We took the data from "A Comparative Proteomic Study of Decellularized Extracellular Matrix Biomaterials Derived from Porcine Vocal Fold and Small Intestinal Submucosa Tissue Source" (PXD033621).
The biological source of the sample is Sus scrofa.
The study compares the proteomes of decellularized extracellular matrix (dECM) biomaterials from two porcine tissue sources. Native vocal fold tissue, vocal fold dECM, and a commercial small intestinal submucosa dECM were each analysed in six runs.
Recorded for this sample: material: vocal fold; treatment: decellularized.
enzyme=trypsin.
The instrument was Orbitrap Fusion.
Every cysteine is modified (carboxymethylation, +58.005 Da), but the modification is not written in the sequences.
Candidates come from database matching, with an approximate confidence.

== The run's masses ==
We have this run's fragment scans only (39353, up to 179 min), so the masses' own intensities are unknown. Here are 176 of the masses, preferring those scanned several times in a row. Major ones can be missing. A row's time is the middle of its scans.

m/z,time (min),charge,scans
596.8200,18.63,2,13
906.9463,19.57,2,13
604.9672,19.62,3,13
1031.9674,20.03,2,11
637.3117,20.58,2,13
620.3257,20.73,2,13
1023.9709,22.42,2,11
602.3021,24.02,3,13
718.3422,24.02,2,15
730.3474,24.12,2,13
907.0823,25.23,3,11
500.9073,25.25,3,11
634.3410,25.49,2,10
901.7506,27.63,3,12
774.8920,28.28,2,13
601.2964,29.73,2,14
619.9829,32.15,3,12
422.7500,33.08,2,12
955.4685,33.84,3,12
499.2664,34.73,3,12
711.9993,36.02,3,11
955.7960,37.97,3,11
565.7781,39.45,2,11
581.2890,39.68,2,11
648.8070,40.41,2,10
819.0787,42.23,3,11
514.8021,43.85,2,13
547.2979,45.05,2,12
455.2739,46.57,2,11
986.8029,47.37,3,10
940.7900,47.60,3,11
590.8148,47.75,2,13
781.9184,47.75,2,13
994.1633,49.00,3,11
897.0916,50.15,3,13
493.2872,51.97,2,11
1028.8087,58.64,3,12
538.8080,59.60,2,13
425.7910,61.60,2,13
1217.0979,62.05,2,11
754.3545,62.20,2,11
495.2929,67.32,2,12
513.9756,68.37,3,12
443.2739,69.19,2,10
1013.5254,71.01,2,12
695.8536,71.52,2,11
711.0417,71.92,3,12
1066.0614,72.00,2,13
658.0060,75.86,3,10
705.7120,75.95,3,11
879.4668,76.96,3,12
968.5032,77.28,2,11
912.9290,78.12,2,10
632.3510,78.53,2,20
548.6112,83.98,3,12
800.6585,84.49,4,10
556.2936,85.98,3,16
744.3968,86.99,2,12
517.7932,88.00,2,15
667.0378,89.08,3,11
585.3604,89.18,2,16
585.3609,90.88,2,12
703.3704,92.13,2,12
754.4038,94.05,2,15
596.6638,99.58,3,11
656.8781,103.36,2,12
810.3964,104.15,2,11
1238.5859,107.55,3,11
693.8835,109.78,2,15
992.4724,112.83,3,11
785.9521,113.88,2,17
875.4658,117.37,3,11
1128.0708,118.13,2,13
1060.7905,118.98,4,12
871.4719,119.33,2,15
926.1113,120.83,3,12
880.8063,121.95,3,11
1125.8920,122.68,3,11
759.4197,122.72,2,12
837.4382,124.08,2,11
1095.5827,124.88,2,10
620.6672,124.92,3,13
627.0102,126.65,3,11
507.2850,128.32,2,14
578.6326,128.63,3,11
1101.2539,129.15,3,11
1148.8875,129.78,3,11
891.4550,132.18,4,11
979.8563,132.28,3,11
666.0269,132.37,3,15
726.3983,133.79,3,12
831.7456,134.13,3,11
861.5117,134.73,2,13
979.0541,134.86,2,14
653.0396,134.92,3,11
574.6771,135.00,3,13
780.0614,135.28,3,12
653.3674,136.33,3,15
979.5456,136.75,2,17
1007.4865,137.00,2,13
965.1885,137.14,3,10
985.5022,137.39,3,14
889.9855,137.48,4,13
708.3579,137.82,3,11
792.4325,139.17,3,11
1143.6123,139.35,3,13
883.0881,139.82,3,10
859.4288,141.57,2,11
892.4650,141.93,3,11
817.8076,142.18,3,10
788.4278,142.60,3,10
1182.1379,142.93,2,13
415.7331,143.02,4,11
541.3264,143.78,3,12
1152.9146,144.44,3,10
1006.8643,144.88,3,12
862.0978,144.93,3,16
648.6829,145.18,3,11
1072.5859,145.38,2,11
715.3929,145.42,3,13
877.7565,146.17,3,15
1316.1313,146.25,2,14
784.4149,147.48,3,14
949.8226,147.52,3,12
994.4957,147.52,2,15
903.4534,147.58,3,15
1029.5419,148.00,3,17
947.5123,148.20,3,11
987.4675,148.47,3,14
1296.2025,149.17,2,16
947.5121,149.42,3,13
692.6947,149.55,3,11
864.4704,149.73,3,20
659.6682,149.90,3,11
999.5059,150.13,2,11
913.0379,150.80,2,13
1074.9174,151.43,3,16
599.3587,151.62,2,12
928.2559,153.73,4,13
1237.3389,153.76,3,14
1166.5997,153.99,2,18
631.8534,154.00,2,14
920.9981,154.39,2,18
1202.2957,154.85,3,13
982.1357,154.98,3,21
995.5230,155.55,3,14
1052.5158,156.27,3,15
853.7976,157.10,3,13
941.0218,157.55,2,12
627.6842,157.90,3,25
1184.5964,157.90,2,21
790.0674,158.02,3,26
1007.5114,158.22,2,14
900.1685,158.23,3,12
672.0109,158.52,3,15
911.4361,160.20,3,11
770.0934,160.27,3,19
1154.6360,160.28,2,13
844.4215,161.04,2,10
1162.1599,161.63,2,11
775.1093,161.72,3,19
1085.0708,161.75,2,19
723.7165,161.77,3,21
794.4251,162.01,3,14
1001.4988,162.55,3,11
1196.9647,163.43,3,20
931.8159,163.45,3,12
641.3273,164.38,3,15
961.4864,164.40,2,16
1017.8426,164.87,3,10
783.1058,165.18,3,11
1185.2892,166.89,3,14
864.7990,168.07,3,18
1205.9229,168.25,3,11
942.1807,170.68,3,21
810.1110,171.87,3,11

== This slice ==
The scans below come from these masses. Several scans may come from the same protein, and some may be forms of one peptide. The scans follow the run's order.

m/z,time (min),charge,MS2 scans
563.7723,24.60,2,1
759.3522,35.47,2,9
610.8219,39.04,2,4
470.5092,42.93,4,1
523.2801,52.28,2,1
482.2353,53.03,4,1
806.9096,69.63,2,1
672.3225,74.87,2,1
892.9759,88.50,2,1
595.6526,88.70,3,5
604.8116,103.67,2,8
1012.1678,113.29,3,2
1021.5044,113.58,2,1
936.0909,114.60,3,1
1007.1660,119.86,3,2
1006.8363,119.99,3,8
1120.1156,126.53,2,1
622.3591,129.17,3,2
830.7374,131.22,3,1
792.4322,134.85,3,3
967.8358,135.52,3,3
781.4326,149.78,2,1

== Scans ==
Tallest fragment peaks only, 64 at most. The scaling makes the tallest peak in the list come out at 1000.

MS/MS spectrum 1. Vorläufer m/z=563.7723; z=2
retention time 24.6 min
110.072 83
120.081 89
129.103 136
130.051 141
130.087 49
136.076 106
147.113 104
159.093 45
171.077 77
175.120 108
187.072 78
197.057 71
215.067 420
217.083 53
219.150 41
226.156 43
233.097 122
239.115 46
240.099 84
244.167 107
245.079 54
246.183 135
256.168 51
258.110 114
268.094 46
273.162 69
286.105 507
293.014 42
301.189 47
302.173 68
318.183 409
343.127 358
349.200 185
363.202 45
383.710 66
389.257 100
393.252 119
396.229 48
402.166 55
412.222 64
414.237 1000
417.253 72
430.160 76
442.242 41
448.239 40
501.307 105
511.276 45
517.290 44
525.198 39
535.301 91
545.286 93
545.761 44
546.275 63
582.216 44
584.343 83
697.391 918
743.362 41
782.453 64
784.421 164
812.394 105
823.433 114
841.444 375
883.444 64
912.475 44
Ions assigned:
mz,ion
147.113,y(1)
244.167,y(2)
301.189,y(3)
584.343,y(6)
784.421,y(8)
841.444,y(9)
286.105,b(3)
343.127,b(4)
129.103,y(1)-H2O
130.087,y(1)-NH3
226.156,y(2)-H2O
383.710,y(8)-H2O^2+
823.433,y(9)-H2O
412.222,y(9)-H2O^2+
268.094,b(3)-H2O
525.198,b(6)-H2O
582.216,b(7)-H2O
258.110,a(3)
Leading candidate: GDP[+15.9949]GEAGP[+15.9949]IGPK
Confidence: moderate, 70%
Alternative assignments: other - very low, 30%
From: Collagen type XXIII alpha 1 chain (A0A4X1VR57), if the peptide is right

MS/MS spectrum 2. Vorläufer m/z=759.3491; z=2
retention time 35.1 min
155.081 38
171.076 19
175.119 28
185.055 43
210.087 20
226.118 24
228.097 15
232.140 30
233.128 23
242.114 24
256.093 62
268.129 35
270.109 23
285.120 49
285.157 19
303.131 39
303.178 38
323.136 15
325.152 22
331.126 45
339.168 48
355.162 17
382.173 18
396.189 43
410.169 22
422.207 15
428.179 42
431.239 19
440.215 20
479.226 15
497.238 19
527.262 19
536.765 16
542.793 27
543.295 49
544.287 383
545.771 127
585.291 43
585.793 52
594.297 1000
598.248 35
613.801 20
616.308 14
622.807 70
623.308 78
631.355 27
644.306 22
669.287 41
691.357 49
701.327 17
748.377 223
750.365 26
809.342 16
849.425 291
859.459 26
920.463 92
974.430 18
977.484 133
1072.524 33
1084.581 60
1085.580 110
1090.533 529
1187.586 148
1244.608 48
Ions assigned: none made
Leading candidate: no confident match

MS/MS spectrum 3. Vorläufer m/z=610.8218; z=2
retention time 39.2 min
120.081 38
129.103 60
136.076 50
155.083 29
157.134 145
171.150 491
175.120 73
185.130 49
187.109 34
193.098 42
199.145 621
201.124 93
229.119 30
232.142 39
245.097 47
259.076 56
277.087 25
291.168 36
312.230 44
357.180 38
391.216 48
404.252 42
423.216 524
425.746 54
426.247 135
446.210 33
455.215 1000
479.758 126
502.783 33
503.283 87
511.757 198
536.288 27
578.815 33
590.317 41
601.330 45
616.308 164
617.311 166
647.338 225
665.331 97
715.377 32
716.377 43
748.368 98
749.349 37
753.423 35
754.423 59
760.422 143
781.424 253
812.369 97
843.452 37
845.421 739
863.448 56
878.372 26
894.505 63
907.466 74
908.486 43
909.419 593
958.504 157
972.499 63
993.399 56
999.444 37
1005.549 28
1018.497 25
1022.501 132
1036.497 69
Ions assigned:
mz,ion
175.120,y(1)
536.288,y(4)
665.331,y(5)
812.369,y(6)
909.419,y(7)
455.215,y(7)^2+
1022.501,y(8)
511.757,y(8)^2+
199.145,b(2)
312.230,b(3)
601.330,y(5)-CH4SO
748.368,y(6)-CH4SO
845.421,y(7)-CH4SO
423.216,y(7)-CH4SO^2+
446.210,y(7)-H2O^2+
958.504,y(8)-CH4SO
479.758,y(8)-CH4SO^2+
171.150,a(2)
245.097,int(PM[+15.9949])
259.076,int(M[+15.9949]E-H2O)
277.087,int(M[+15.9949]E)
Leading candidate: VVLPM[+15.9949]EM[+15.9949]TIR
Confidence: very high, 99%
From: Cytochrome c oxidase subunit 2 (MT-CO2, P50667)

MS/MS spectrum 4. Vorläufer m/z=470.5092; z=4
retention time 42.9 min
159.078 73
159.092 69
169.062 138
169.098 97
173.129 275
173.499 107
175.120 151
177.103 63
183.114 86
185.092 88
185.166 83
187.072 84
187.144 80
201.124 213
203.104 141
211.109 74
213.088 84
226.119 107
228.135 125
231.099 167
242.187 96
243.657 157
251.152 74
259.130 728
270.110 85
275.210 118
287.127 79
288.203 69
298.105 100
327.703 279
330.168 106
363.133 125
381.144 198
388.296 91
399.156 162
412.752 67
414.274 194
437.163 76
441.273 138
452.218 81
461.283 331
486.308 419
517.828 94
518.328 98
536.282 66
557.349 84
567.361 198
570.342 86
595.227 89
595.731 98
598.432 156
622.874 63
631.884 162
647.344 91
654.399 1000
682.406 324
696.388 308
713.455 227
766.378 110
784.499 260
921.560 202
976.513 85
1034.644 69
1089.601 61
Ions assigned:
mz,ion
275.210,y(2)
388.296,y(3)
598.432,y(5)
784.499,y(7)
921.560,y(8)
461.283,y(8)^2+
1034.644,y(9)
517.828,y(9)^2+
567.361,y(10)^2+
631.884,y(11)^2+
682.406,y(12)^2+
187.072,b(2)
622.874,y(11)-H2O^2+
169.062,b(2)-H2O
298.105,b(3)-H2O
399.156,b(4)-H2O
159.078,a(2)
330.168,int(ETV)
518.328,y(9)^2+ isotope
Leading candidate: EGETVTEVIHGEPIIKK
Confidence: very high, 99%
From: Periostin (A0A480MR98)

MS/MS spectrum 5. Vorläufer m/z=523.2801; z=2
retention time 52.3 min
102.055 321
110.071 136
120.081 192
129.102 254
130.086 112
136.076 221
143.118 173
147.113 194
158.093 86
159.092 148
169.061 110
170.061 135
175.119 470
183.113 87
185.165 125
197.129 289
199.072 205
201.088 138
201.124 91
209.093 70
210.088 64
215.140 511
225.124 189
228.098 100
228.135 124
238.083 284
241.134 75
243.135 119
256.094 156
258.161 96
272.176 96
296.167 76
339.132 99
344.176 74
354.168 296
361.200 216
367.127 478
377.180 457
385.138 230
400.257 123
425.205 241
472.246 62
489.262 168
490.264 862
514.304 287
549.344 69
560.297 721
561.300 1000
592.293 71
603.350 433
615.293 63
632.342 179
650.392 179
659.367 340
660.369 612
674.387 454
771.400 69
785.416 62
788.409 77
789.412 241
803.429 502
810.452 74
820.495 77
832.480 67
Ions assigned:
mz,ion
175.119,y(1)
377.180,y(3)
490.264,y(4)
603.350,y(5)
674.387,y(6)
803.429,y(7)
243.135,b(2)
158.093,y(1)-NH3
785.416,y(7)-H2O
225.124,b(2)-H2O
354.168,b(3)-H2O
425.205,b(4)-H2O
102.055,a(1)
215.140,a(2)
Leading candidate: ELEALISDR
Confidence: very high, 99%
From: Phosphoglucomutase-1 (A0A480K2R3)

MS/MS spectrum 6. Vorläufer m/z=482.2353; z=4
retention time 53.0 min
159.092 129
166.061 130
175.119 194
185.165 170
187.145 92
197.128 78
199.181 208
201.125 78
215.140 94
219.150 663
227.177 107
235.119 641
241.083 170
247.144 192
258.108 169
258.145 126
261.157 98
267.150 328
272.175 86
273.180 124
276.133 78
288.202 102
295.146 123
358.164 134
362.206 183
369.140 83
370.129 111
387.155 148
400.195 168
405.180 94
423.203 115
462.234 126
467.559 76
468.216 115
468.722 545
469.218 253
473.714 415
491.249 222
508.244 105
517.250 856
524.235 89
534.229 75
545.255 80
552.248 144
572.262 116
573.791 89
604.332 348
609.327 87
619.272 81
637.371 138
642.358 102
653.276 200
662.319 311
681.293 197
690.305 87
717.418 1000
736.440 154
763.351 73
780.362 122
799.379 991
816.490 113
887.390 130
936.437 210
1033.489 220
Ions assigned:
mz,ion
462.234,y(3)
662.319,y(5)
799.379,y(6)
400.195,y(6)^2+
936.437,y(7)
468.722,y(7)^2+
1033.489,y(8)
517.250,y(8)^2+
573.791,y(9)^2+
295.146,b(2)
423.203,b(3)
552.248,b(4)
681.293,b(5)
780.362,b(6)
258.145,y(2)-H2O
508.244,y(8)-H2O^2+
267.150,a(2)
358.164,int(EEV)
369.140,int(QEE-H2O)
387.155,int(QEE)
405.180,int(FQE)
572.262,int(PHHAE)
159.092,W immonium
Leading candidate: FFQEEVIPHHAEWEK
Confidence: very high, 99%
From: Long-chain specific acyl-CoA dehydrogenase, mitochondrial (ACADL, P79274)

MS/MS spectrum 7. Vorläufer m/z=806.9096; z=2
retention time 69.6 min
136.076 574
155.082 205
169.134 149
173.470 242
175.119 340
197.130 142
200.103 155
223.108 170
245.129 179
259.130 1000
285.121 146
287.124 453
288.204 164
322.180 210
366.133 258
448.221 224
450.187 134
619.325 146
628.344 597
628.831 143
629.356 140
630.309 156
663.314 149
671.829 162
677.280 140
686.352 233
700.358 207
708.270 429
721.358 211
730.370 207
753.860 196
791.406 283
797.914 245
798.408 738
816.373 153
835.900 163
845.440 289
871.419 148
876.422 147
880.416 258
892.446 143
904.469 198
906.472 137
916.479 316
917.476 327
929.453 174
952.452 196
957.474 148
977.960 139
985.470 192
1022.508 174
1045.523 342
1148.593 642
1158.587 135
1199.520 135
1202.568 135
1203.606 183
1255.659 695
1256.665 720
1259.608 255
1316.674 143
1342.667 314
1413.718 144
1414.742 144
Ions assigned:
mz,ion
175.119,y(1)
288.204,y(2)
845.440,y(7)
916.479,y(8)
1045.523,y(9)
1158.587,y(10)
1255.659,y(11)
1342.667,y(12)
1413.718,y(13)
200.103,b(2)
619.325,y(11)-H2O^2+
797.914,prec-H2O^2+
798.408,prec-NH3^2+
917.476,y(8) isotope
1256.665,y(11) isotope
Leading candidate: QAASPLEAGELEELR
Confidence: very high, 99%
From: Nuclear mitotic apparatus protein 1 N-terminal hook domain-containing protein (A0A4X1V3L5)

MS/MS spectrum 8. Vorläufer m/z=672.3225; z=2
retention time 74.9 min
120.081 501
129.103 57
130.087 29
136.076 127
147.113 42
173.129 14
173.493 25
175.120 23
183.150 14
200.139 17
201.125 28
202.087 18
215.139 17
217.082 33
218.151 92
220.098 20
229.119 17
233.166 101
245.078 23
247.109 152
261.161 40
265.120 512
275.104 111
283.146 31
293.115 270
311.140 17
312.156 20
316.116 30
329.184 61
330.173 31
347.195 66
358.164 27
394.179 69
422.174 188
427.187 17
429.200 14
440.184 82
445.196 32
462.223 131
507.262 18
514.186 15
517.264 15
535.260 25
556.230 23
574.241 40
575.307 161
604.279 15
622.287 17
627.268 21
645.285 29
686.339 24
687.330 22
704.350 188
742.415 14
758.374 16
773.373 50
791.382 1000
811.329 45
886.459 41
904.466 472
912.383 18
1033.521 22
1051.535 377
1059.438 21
Ions assigned:
mz,ion
147.113,y(1)
218.151,y(2)
347.195,y(3)
462.223,y(4)
575.307,y(5)
704.350,y(6)
791.382,y(7)
904.466,y(8)
1051.535,y(9)
293.115,b(2)
440.184,b(3)
129.103,y(1)-H2O
130.087,y(1)-NH3
200.139,y(2)-H2O
201.125,y(2)-NH3
329.184,y(3)-H2O
445.196,y(4)-NH3
686.339,y(6)-H2O
773.373,y(7)-H2O
886.459,y(8)-H2O
1033.521,y(9)-H2O
517.264,y(9)-H2O^2+
275.104,b(2)-H2O
422.174,b(3)-H2O
535.260,b(4)-H2O
622.287,b(5)-H2O
265.120,a(2)
217.082,int(SE)
229.119,int(ID)
233.166,int(FL-CO)
245.078,int(DE)
261.161,int(FL)
283.146,int(YF-CO)
311.140,int(YF)
316.116,int(DEA)
358.164,int(EID)
429.200,int(IDEA)
120.081,F immonium
136.076,Y immonium
Leading candidate: EYFLSEIDEAK
Confidence: very high, 99%
From: BBSome complex member BBS5 (KLHL41, A0A8D0JKT1)

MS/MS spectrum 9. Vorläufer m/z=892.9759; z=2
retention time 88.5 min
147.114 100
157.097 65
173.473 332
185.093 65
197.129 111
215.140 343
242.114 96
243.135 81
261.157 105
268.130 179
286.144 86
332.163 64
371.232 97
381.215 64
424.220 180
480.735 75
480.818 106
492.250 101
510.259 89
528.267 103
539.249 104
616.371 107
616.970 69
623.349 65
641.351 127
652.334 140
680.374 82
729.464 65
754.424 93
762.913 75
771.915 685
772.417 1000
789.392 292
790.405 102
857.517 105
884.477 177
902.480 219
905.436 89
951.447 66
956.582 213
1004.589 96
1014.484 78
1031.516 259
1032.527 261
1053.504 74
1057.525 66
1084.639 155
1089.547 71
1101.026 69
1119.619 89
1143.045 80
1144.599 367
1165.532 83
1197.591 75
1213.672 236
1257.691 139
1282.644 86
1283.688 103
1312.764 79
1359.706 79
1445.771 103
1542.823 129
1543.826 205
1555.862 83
Ions assigned:
mz,ion
147.114,y(1)
261.157,y(2)
424.220,y(3)
539.249,y(4)
652.334,y(5)
789.392,y(6)
902.480,y(7)
1031.516,y(8)
1144.599,y(9)
1257.691,y(10)
1445.771,y(12)
1542.823,y(13)
771.915,y(13)^2+
243.135,b(2)
528.267,b(5)
641.351,b(6)
762.913,b(13)^2+
1014.484,y(8)-NH3
510.259,b(5)-H2O
623.349,b(6)-H2O
215.140,a(2)
157.097,int(PS-CO)
185.093,int(PS)
268.130,int(PST-H2O)
286.144,int(PST)
772.417,y(13)^2+ isotope
1032.527,y(8) isotope
1543.826,y(13) isotope
Leading candidate: ELPSTLLELHLDYNK
Confidence: very high, 99%
From: Asporin (ASPN, A0A8D1VZA0)

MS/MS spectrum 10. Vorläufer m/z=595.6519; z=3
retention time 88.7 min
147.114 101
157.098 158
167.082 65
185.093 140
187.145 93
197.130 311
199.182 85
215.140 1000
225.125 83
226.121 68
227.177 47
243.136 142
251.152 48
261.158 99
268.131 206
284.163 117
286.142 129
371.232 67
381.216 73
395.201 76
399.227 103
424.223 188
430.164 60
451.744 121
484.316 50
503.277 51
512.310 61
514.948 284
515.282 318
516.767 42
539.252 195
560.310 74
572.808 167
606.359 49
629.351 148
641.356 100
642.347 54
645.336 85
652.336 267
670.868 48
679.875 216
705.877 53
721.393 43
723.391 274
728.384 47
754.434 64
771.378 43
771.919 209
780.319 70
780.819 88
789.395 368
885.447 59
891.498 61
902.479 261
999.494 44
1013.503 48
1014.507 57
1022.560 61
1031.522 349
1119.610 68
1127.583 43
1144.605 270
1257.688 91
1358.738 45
The same neutral mass as scan 9, in a different charge state and at about the same time. The peaks in common include scan 9's y(4), y(5), y(6), y(7), y(8), y(9), y(10) and y(13)^2+.
Ions assigned:
mz,ion
147.114,y(1)
261.158,y(2)
424.223,y(3)
539.252,y(4)
652.336,y(5)
789.395,y(6)
395.201,y(6)^2+
902.479,y(7)
451.744,y(7)^2+
1031.522,y(8)
1144.605,y(9)
572.808,y(9)^2+
1257.688,y(10)
629.351,y(10)^2+
1358.738,y(11)
679.875,y(11)^2+
723.391,y(12)^2+
771.919,y(13)^2+
514.948,y(13)^3+
243.136,b(2)
641.356,b(6)
754.434,b(7)
771.378,y(6)-H2O
885.447,y(7)-NH3
1014.507,y(8)-NH3
1127.583,y(9)-NH3
670.868,y(11)-H2O^2+
225.125,b(2)-H2O
215.140,a(2)
157.098,int(PS-CO)
167.082,int(PS-H2O)
185.093,int(PS)
199.182,int(LL-CO)
227.177,int(LL)
251.152,int(LH)
268.131,int(PST-H2O)
286.142,int(PST)
399.227,int(LPST)
512.310,int(PSTLL)
515.282,y(13)^3+ isotope
Leading candidate: ELPSTLLELHLDYNK
Confidence: very high, 99%
From: Asporin (ASPN, A0A8D1VZA0)

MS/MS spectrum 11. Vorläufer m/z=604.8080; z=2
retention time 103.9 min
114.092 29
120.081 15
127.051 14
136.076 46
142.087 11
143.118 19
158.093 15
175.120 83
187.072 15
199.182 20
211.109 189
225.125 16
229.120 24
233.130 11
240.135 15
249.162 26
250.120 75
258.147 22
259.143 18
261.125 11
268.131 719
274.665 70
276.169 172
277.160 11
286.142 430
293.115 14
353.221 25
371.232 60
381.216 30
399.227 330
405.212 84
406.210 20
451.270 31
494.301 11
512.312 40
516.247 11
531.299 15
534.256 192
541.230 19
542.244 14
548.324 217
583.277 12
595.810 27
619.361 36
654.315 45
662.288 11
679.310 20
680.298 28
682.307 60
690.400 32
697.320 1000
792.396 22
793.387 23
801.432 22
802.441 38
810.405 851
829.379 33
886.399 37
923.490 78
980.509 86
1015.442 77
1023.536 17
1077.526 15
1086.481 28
Ions assigned:
mz,ion
175.120,y(1)
583.277,y(5)
697.320,y(6)
810.405,y(7)
923.490,y(8)
980.509,y(9)
229.120,b(2)
286.142,b(3)
399.227,b(4)
512.312,b(5)
158.093,y(1)-NH3
680.298,y(6)-NH3
793.387,y(7)-NH3
211.109,b(2)-H2O
268.131,b(3)-H2O
381.216,b(4)-H2O
494.301,b(5)-H2O
258.147,a(3)
371.232,a(4)
595.810,prec-H2O^2+
120.081,F immonium
Leading candidate: DIGLLNFGM[+15.9949]GR
Confidence: moderate, 75%
Alternative assignments: other - very low, 25%

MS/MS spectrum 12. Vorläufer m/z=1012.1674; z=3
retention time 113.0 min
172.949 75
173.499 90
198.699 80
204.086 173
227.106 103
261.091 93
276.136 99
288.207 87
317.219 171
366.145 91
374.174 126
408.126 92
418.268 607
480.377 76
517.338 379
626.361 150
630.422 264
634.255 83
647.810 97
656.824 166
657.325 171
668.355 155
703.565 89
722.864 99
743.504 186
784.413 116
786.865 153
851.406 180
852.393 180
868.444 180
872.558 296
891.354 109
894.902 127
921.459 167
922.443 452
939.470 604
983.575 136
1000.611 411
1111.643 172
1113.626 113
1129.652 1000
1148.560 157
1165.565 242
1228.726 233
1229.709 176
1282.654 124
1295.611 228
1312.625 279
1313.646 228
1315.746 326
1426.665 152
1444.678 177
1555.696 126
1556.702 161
Ions assigned:
mz,ion
317.219,y(3)
418.268,y(4)
517.338,y(5)
630.422,y(6)
743.504,y(7)
872.558,y(8)
1000.611,y(9)
1129.652,y(10)
1228.726,y(11)
1315.746,y(12)
1148.560,y(20)^2+
276.136,b(2)
668.355,b(6)
868.444,b(8)
939.470,b(9)
1165.565,b(11)
1312.625,b(12)
656.824,b(12)^2+
786.865,b(14)^2+
1444.678,b(26)^2+
983.575,y(9)-NH3
1111.643,y(10)-H2O
851.406,b(8)-NH3
921.459,b(9)-H2O
922.443,b(9)-NH3
1295.611,b(12)-NH3
647.810,b(12)-H2O^2+
1426.665,b(13)-NH3
1555.696,b(14)-NH3
894.902,b(16)-H2O^2+
227.106,int(PE)
261.091,int(ME)
374.174,int(PEF)
408.126,int(MEM[+15.9949])
634.255,int(PEFME)
657.325,b(12)^2+ isotope
1556.702,b(14)-NH3 isotope
Leading candidate: QFAAIHAEAPEFMEM[+15.9949]SVEQEILVTGIK
Confidence: high, 95%
From: ATP synthase subunit beta (ATP5F1B, K7GLT8)

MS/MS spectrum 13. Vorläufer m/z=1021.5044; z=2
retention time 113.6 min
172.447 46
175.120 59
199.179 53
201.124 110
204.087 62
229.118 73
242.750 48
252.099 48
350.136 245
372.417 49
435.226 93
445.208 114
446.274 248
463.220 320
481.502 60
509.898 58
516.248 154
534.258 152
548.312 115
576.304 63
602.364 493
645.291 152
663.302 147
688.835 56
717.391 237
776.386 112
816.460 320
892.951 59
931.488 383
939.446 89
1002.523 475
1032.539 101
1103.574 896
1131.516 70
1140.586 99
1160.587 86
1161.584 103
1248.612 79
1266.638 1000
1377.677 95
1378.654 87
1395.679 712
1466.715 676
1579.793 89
Ions assigned:
mz,ion
175.120,y(1)
446.274,y(4)
602.364,y(6)
717.391,y(7)
816.460,y(8)
931.488,y(9)
1002.523,y(10)
1103.574,y(11)
1266.638,y(12)
1395.679,y(13)
1466.715,y(14)
1579.793,y(15)
201.124,b(2)
463.220,b(4)
576.304,b(5)
776.386,b(7)
939.446,b(8)
1377.677,y(13)-H2O
1378.654,y(13)-NH3
445.208,b(4)-H2O
435.226,a(4)
548.312,a(5)
229.118,int(DL)
350.136,int(SFD)
Leading candidate: ISFDLAEYTADVDGVGTLR
Confidence: very high, 99%
From: GDP-mannose 4,6-dehydratase (A0A8D0N0M0)

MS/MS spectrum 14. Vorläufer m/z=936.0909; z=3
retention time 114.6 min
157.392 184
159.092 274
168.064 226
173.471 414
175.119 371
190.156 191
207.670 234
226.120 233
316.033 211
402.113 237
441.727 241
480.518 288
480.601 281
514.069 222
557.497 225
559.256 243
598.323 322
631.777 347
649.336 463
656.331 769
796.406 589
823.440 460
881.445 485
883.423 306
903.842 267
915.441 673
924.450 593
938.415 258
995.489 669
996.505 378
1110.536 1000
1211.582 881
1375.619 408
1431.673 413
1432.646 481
Ions assigned:
mz,ion
175.119,y(1)
649.336,y(5)
796.406,y(6)
924.450,y(7)
995.489,y(8)
1110.536,y(9)
1211.582,y(10)
1431.673,y(12)
631.777,b(10)^2+
1375.619,b(11)
1432.646,b(12)
159.092,W immonium
Leading candidate: LDWSHNFTNM[+15.9949]LGYTDAQFTELMR
Confidence: high, 90%
From: Citrate synthase, mitochondrial (CS, P00889)

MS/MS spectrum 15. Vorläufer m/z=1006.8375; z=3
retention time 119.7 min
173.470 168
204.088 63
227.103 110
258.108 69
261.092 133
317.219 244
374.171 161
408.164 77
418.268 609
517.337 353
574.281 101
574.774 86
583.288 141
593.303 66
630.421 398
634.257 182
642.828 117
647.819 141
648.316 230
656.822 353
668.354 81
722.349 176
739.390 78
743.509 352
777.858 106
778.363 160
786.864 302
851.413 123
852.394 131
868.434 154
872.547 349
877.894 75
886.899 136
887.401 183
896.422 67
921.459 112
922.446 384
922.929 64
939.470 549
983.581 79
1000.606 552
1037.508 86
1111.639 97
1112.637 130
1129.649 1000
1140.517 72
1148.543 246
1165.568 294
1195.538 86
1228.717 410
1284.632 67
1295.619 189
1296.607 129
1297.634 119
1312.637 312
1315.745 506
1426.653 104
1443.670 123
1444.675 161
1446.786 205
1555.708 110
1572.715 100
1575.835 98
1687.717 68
Against scan 12, this peptide measures about 15.99 Da lighter. Recurring here: that scan's y(5), y(6), y(7), y(8), y(9), y(10), y(11) and y(12).
Ions assigned:
mz,ion
317.219,y(3)
418.268,y(4)
517.337,y(5)
630.421,y(6)
743.509,y(7)
872.547,y(8)
1000.606,y(9)
1129.649,y(10)
1228.717,y(11)
1315.745,y(12)
1446.786,y(13)
1575.835,y(14)
668.354,b(6)
739.390,b(7)
868.434,b(8)
939.470,b(9)
1165.568,b(11)
583.288,b(11)^2+
1312.637,b(12)
656.822,b(12)^2+
1443.670,b(13)
722.349,b(13)^2+
1572.715,b(14)
786.864,b(14)^2+
983.581,y(9)-NH3
1111.639,y(10)-H2O
851.413,b(8)-NH3
921.459,b(9)-H2O
922.446,b(9)-NH3
1148.543,b(11)-NH3
574.281,b(11)-H2O^2+
574.774,b(11)-NH3^2+
1295.619,b(12)-NH3
647.819,b(12)-H2O^2+
1426.653,b(13)-NH3
777.858,b(14)-H2O^2+
886.899,b(16)-H2O^2+
227.103,int(PE)
258.108,int(EQ)
261.092,int(ME)
374.171,int(PEF)
634.257,int(PEFME)
778.363,b(14)-H2O^2+ isotope
887.401,b(16)-H2O^2+ isotope
1112.637,y(10)-H2O isotope
1444.675,b(13) isotope
Leading candidate: QFAAIHAEAPEFMEMSVEQEILVTGIK
Confidence: very high, 99%
From: ATP synthase subunit beta (ATP5F1B, K7GLT8)

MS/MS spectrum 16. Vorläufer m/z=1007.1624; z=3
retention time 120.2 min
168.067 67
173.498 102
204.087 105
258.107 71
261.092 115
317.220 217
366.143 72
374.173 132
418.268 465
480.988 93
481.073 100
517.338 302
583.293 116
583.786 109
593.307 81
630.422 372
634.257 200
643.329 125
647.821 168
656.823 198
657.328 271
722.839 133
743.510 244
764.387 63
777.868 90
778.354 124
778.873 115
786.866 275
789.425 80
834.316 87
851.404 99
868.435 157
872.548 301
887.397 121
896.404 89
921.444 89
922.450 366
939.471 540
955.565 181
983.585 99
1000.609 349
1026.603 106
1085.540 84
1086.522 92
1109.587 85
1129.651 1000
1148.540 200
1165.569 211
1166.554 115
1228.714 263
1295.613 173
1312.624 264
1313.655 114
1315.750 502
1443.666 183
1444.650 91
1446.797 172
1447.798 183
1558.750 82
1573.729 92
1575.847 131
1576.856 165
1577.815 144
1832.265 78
Ions assigned:
mz,ion
317.220,y(3)
418.268,y(4)
517.338,y(5)
630.422,y(6)
743.510,y(7)
872.548,y(8)
1000.609,y(9)
1129.651,y(10)
1228.714,y(11)
1315.750,y(12)
1446.797,y(13)
1575.847,y(14)
868.435,b(8)
939.471,b(9)
1165.569,b(11)
583.293,b(11)^2+
1312.624,b(12)
656.823,b(12)^2+
1443.666,b(13)
786.866,b(14)^2+
983.585,y(9)-NH3
851.404,b(8)-NH3
922.450,b(9)-NH3
1148.540,b(11)-NH3
1295.613,b(12)-NH3
647.821,b(12)-H2O^2+
777.868,b(14)-H2O^2+
778.354,b(14)-NH3^2+
887.397,b(16)-NH3^2+
261.092,int(ME)
374.173,int(PEF)
634.257,int(PEFME)
657.328,b(12)^2+ isotope
1447.798,y(13) isotope
1576.856,y(14) isotope
Leading candidate: QFAAIHAEAPEFMEMSVEQEILVTGIK as its M+1 isotope
Confidence: moderate, 80%
Alternative assignments: other - very low, 20%
From: ATP synthase subunit beta (ATP5F1B, K7GLT8), if the peptide is right

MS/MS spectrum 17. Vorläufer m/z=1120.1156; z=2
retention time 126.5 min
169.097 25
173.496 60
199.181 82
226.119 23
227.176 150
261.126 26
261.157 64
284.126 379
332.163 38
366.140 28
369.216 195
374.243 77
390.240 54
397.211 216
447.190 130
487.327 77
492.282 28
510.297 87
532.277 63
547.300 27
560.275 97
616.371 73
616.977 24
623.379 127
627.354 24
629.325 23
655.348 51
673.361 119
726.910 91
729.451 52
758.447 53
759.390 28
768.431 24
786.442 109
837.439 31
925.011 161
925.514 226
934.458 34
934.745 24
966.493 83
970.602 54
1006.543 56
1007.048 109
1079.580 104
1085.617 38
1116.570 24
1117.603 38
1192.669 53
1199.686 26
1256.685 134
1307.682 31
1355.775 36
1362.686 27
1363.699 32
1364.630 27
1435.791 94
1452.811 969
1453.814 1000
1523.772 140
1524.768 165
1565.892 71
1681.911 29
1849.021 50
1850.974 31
Ions assigned:
mz,ion
261.157,y(2)
374.243,y(3)
487.327,y(4)
616.371,y(5)
729.451,y(6)
970.602,y(8)
1085.617,y(9)
1199.686,y(10)
1256.685,y(11)
1355.775,y(12)
1452.811,y(13)
726.910,y(13)^2+
1565.892,y(14)
1849.021,y(17)
925.011,y(17)^2+
1006.543,y(18)^2+
227.176,b(2)
390.240,b(3)
673.361,b(6)
786.442,b(7)
1435.791,y(13)-NH3
655.348,b(6)-H2O
768.431,b(7)-H2O
199.181,a(2)
758.447,a(7)
169.097,int(PA)
261.126,int(YP)
284.126,int(PAD)
332.163,int(YPA)
397.211,int(PADI)
447.190,int(YPAD)
925.514,y(17)^2+ isotope
1007.048,y(18)^2+ isotope
1453.814,y(13) isotope
Leading candidate: LLYPADIPVGNDQLLEILNK as its M+1 isotope
Confidence: high, 90%
From: Periostin (A0A480MR98)

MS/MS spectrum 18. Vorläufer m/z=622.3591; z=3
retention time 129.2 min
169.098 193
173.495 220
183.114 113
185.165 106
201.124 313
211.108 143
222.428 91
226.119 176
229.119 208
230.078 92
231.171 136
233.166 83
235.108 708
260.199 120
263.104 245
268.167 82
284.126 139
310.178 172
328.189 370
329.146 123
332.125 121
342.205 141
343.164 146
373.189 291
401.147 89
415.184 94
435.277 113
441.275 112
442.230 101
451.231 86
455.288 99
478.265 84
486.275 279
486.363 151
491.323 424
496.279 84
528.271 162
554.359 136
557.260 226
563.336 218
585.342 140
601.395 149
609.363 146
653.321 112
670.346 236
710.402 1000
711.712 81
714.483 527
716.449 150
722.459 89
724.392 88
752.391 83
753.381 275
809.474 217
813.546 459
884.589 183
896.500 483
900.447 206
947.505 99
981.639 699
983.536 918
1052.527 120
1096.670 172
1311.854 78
Ions assigned:
mz,ion
260.199,y(2)
486.363,y(4)
601.395,y(5)
714.483,y(6)
813.546,y(7)
884.589,y(8)
981.639,y(9)
491.323,y(9)^2+
1096.670,y(10)
229.119,b(2)
328.189,b(3)
441.275,b(4)
670.346,b(6)
1052.527,b(10)
211.108,b(2)-H2O
310.178,b(3)-H2O
653.321,b(6)-NH3
752.391,b(7)-NH3
201.124,a(2)
268.167,int(PAV)
284.126,int(DPA)
329.146,int(DNV)
342.205,int(LDL)
343.164,int(LDN)
442.230,int(VLDN)
455.288,int(LDLI)
496.279,int(PAVLD)
609.363,int(PAVLDL)
Leading candidate: EVVLDNVDPAVLDLIIK
Confidence: very high, 99%
From: BBSome complex member BBS5 (KLHL41, A0A8D0JKT1)
Looks chimeric with: DFSSVFQFLR (2+), giving b(2) 263.104, y(3) 435.277, y(4) 563.336, y(5) 710.402, y(6) 809.474, y(7) 896.500, y(8) 983.536

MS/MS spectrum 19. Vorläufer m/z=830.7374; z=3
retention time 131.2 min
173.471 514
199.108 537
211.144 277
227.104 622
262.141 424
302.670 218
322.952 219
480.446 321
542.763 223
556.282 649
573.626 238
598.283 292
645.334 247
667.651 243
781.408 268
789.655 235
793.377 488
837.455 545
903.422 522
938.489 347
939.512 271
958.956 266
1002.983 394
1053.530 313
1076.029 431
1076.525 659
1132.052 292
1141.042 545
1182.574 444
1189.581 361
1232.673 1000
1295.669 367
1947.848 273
Ions assigned:
mz,ion
262.141,y(2)
556.282,y(4)
837.455,y(7)
938.489,y(8)
1053.530,y(9)
1182.574,y(10)
1295.669,y(11)
1076.029,y(18)^2+
211.144,b(2)
598.283,b(10)^2+
958.956,b(17)-H2O^2+
1076.525,y(18)^2+ isotope
Leading candidate: LPEFADWAHQIEDTPAIFFDK
Confidence: high, 90%
From: Ig-like domain-containing protein (A0A8D0QG21)

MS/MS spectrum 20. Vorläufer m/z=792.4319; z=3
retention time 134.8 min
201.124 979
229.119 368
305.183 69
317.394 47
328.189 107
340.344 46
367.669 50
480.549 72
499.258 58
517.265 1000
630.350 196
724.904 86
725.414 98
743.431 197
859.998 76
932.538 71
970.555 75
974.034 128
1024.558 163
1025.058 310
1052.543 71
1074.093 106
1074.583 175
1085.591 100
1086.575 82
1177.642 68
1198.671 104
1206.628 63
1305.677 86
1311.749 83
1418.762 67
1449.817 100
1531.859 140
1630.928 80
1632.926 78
Ions assigned:
mz,ion
305.183,y(3)
517.265,y(5)
630.350,y(6)
743.431,y(7)
970.555,y(9)
1085.591,y(10)
1198.671,y(11)
1311.749,y(12)
724.904,y(13)^2+
974.034,y(18)^2+
1024.558,y(19)^2+
1074.093,y(20)^2+
229.119,b(2)
328.189,b(3)
1177.642,b(11)
499.258,y(5)-H2O
725.414,y(7)-H2O
201.124,a(2)
1025.058,y(19)^2+ isotope
Leading candidate: DIVTNN[+0.9840]GVIHLIDQVLIPDSAK
Confidence: moderate, 80%
Alternative assignments: DIVTN[+0.9840]NGVIHLIDQVLIPDSAK - very low, 15%
From: Periostin (A0A480MR98)

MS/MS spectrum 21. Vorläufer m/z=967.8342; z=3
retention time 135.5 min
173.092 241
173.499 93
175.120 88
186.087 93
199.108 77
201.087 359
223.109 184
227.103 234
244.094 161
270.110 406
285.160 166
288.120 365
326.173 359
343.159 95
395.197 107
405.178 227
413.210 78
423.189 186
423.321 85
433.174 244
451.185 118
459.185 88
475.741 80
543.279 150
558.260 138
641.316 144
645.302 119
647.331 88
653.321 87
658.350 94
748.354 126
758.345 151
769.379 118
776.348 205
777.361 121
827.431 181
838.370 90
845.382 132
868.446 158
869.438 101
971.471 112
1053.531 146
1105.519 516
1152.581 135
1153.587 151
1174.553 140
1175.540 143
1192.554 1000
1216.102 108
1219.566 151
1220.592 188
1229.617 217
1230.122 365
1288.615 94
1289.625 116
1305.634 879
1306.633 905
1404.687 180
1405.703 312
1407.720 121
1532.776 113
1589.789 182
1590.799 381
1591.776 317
Ions assigned: none made
Leading candidate: unassigned

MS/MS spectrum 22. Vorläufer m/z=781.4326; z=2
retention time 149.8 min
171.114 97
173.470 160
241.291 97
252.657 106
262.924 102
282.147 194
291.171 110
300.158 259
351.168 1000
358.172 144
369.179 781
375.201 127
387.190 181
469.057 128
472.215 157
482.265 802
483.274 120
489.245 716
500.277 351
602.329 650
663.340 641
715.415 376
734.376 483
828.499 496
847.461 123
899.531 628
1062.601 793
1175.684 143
Ions assigned:
mz,ion
375.201,y(3)
489.245,y(4)
602.329,y(5)
715.415,y(6)
828.499,y(7)
899.531,y(8)
1062.601,y(9)
1175.684,y(10)
300.158,b(3)
387.190,b(4)
500.277,b(5)
663.340,b(6)
734.376,b(7)
847.461,b(8)
358.172,y(3)-NH3
472.215,y(4)-NH3
282.147,b(3)-H2O
369.179,b(4)-H2O
482.265,b(5)-H2O
171.114,a(2)
Leading candidate: [+27.9949]-GLTSLYALILNNNK
Confidence: high, 90%
From: Asporin (ASPN, A0A8D1VZA0)

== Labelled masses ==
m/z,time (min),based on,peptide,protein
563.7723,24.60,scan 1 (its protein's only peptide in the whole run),GDP[+15.9949]GEAGP[+15.9949]IGPK (uncertain),"Collagen type XXIII alpha 1 chain (A0A4X1VR57), if the peptide is right (rests on one peptide)"
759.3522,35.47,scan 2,not assigned,-
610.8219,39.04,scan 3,VVLPM[+15.9949]EM[+15.9949]TIR,MT-CO2
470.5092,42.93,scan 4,EGETVTEVIHGEPIIKK,Periostin (A0A480MR98)
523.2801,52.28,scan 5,ELEALISDR,Phosphoglucomutase-1 (A0A480K2R3)
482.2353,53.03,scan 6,FFQEEVIPHHAEWEK,ACADL
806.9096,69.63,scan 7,QAASPLEAGELEELR,Nuclear mitotic apparatus protein 1 N-terminal hook domain-containing protein (A0A4X1V3L5)
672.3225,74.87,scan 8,EYFLSEIDEAK,KLHL41
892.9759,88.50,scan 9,ELPSTLLELHLDYNK,ASPN
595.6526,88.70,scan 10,ELPSTLLELHLDYNK,ASPN
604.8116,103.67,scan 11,DIGLLNFGM[+15.9949]GR (uncertain),-
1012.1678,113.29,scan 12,QFAAIHAEAPEFMEM[+15.9949]SVEQEILVTGIK,ATP5F1B
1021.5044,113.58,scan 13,ISFDLAEYTADVDGVGTLR,"GDP-mannose 4,6-dehydratase (A0A8D0N0M0)"
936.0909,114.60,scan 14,LDWSHNFTNM[+15.9949]LGYTDAQFTELMR,CS
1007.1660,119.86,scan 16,QFAAIHAEAPEFMEMSVEQEILVTGIK as its M+1 isotope (uncertain),"ATP5F1B, if the peptide is right"
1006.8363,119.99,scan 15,QFAAIHAEAPEFMEMSVEQEILVTGIK,ATP5F1B
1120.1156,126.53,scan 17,LLYPADIPVGNDQLLEILNK as its M+1 isotope,Periostin (A0A480MR98)
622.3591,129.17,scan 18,EVVLDNVDPAVLDLIIK,KLHL41
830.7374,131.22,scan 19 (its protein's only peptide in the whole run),LPEFADWAHQIEDTPAIFFDK,Ig-like domain-containing protein (A0A8D0QG21) (rests on one peptide)
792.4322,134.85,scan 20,DIVTNN[+0.9840]GVIHLIDQVLIPDSAK (site uncertain),Periostin (A0A480MR98)
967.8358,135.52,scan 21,not assigned,-
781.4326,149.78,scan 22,[+27.9949]-GLTSLYALILNNNK,ASPN

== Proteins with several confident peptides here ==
- Scans 4, 17 and 20: 3 peptides of Periostin (A0A480MR98). These scans cover residues 350-371, 627-646 and 716-732 of its 808 residues.
- Scans 8 and 18: 2 peptides of BBSome complex member BBS5 (KLHL41, A0A8D0JKT1). These scans cover residues 402-412 and 415-431 of its 948 residues.
- Scans 9, 10 and 22: 2 peptides of Asporin (ASPN, A0A8D1VZA0). These scans cover residues 114-127 and 228-242 of its 370 residues.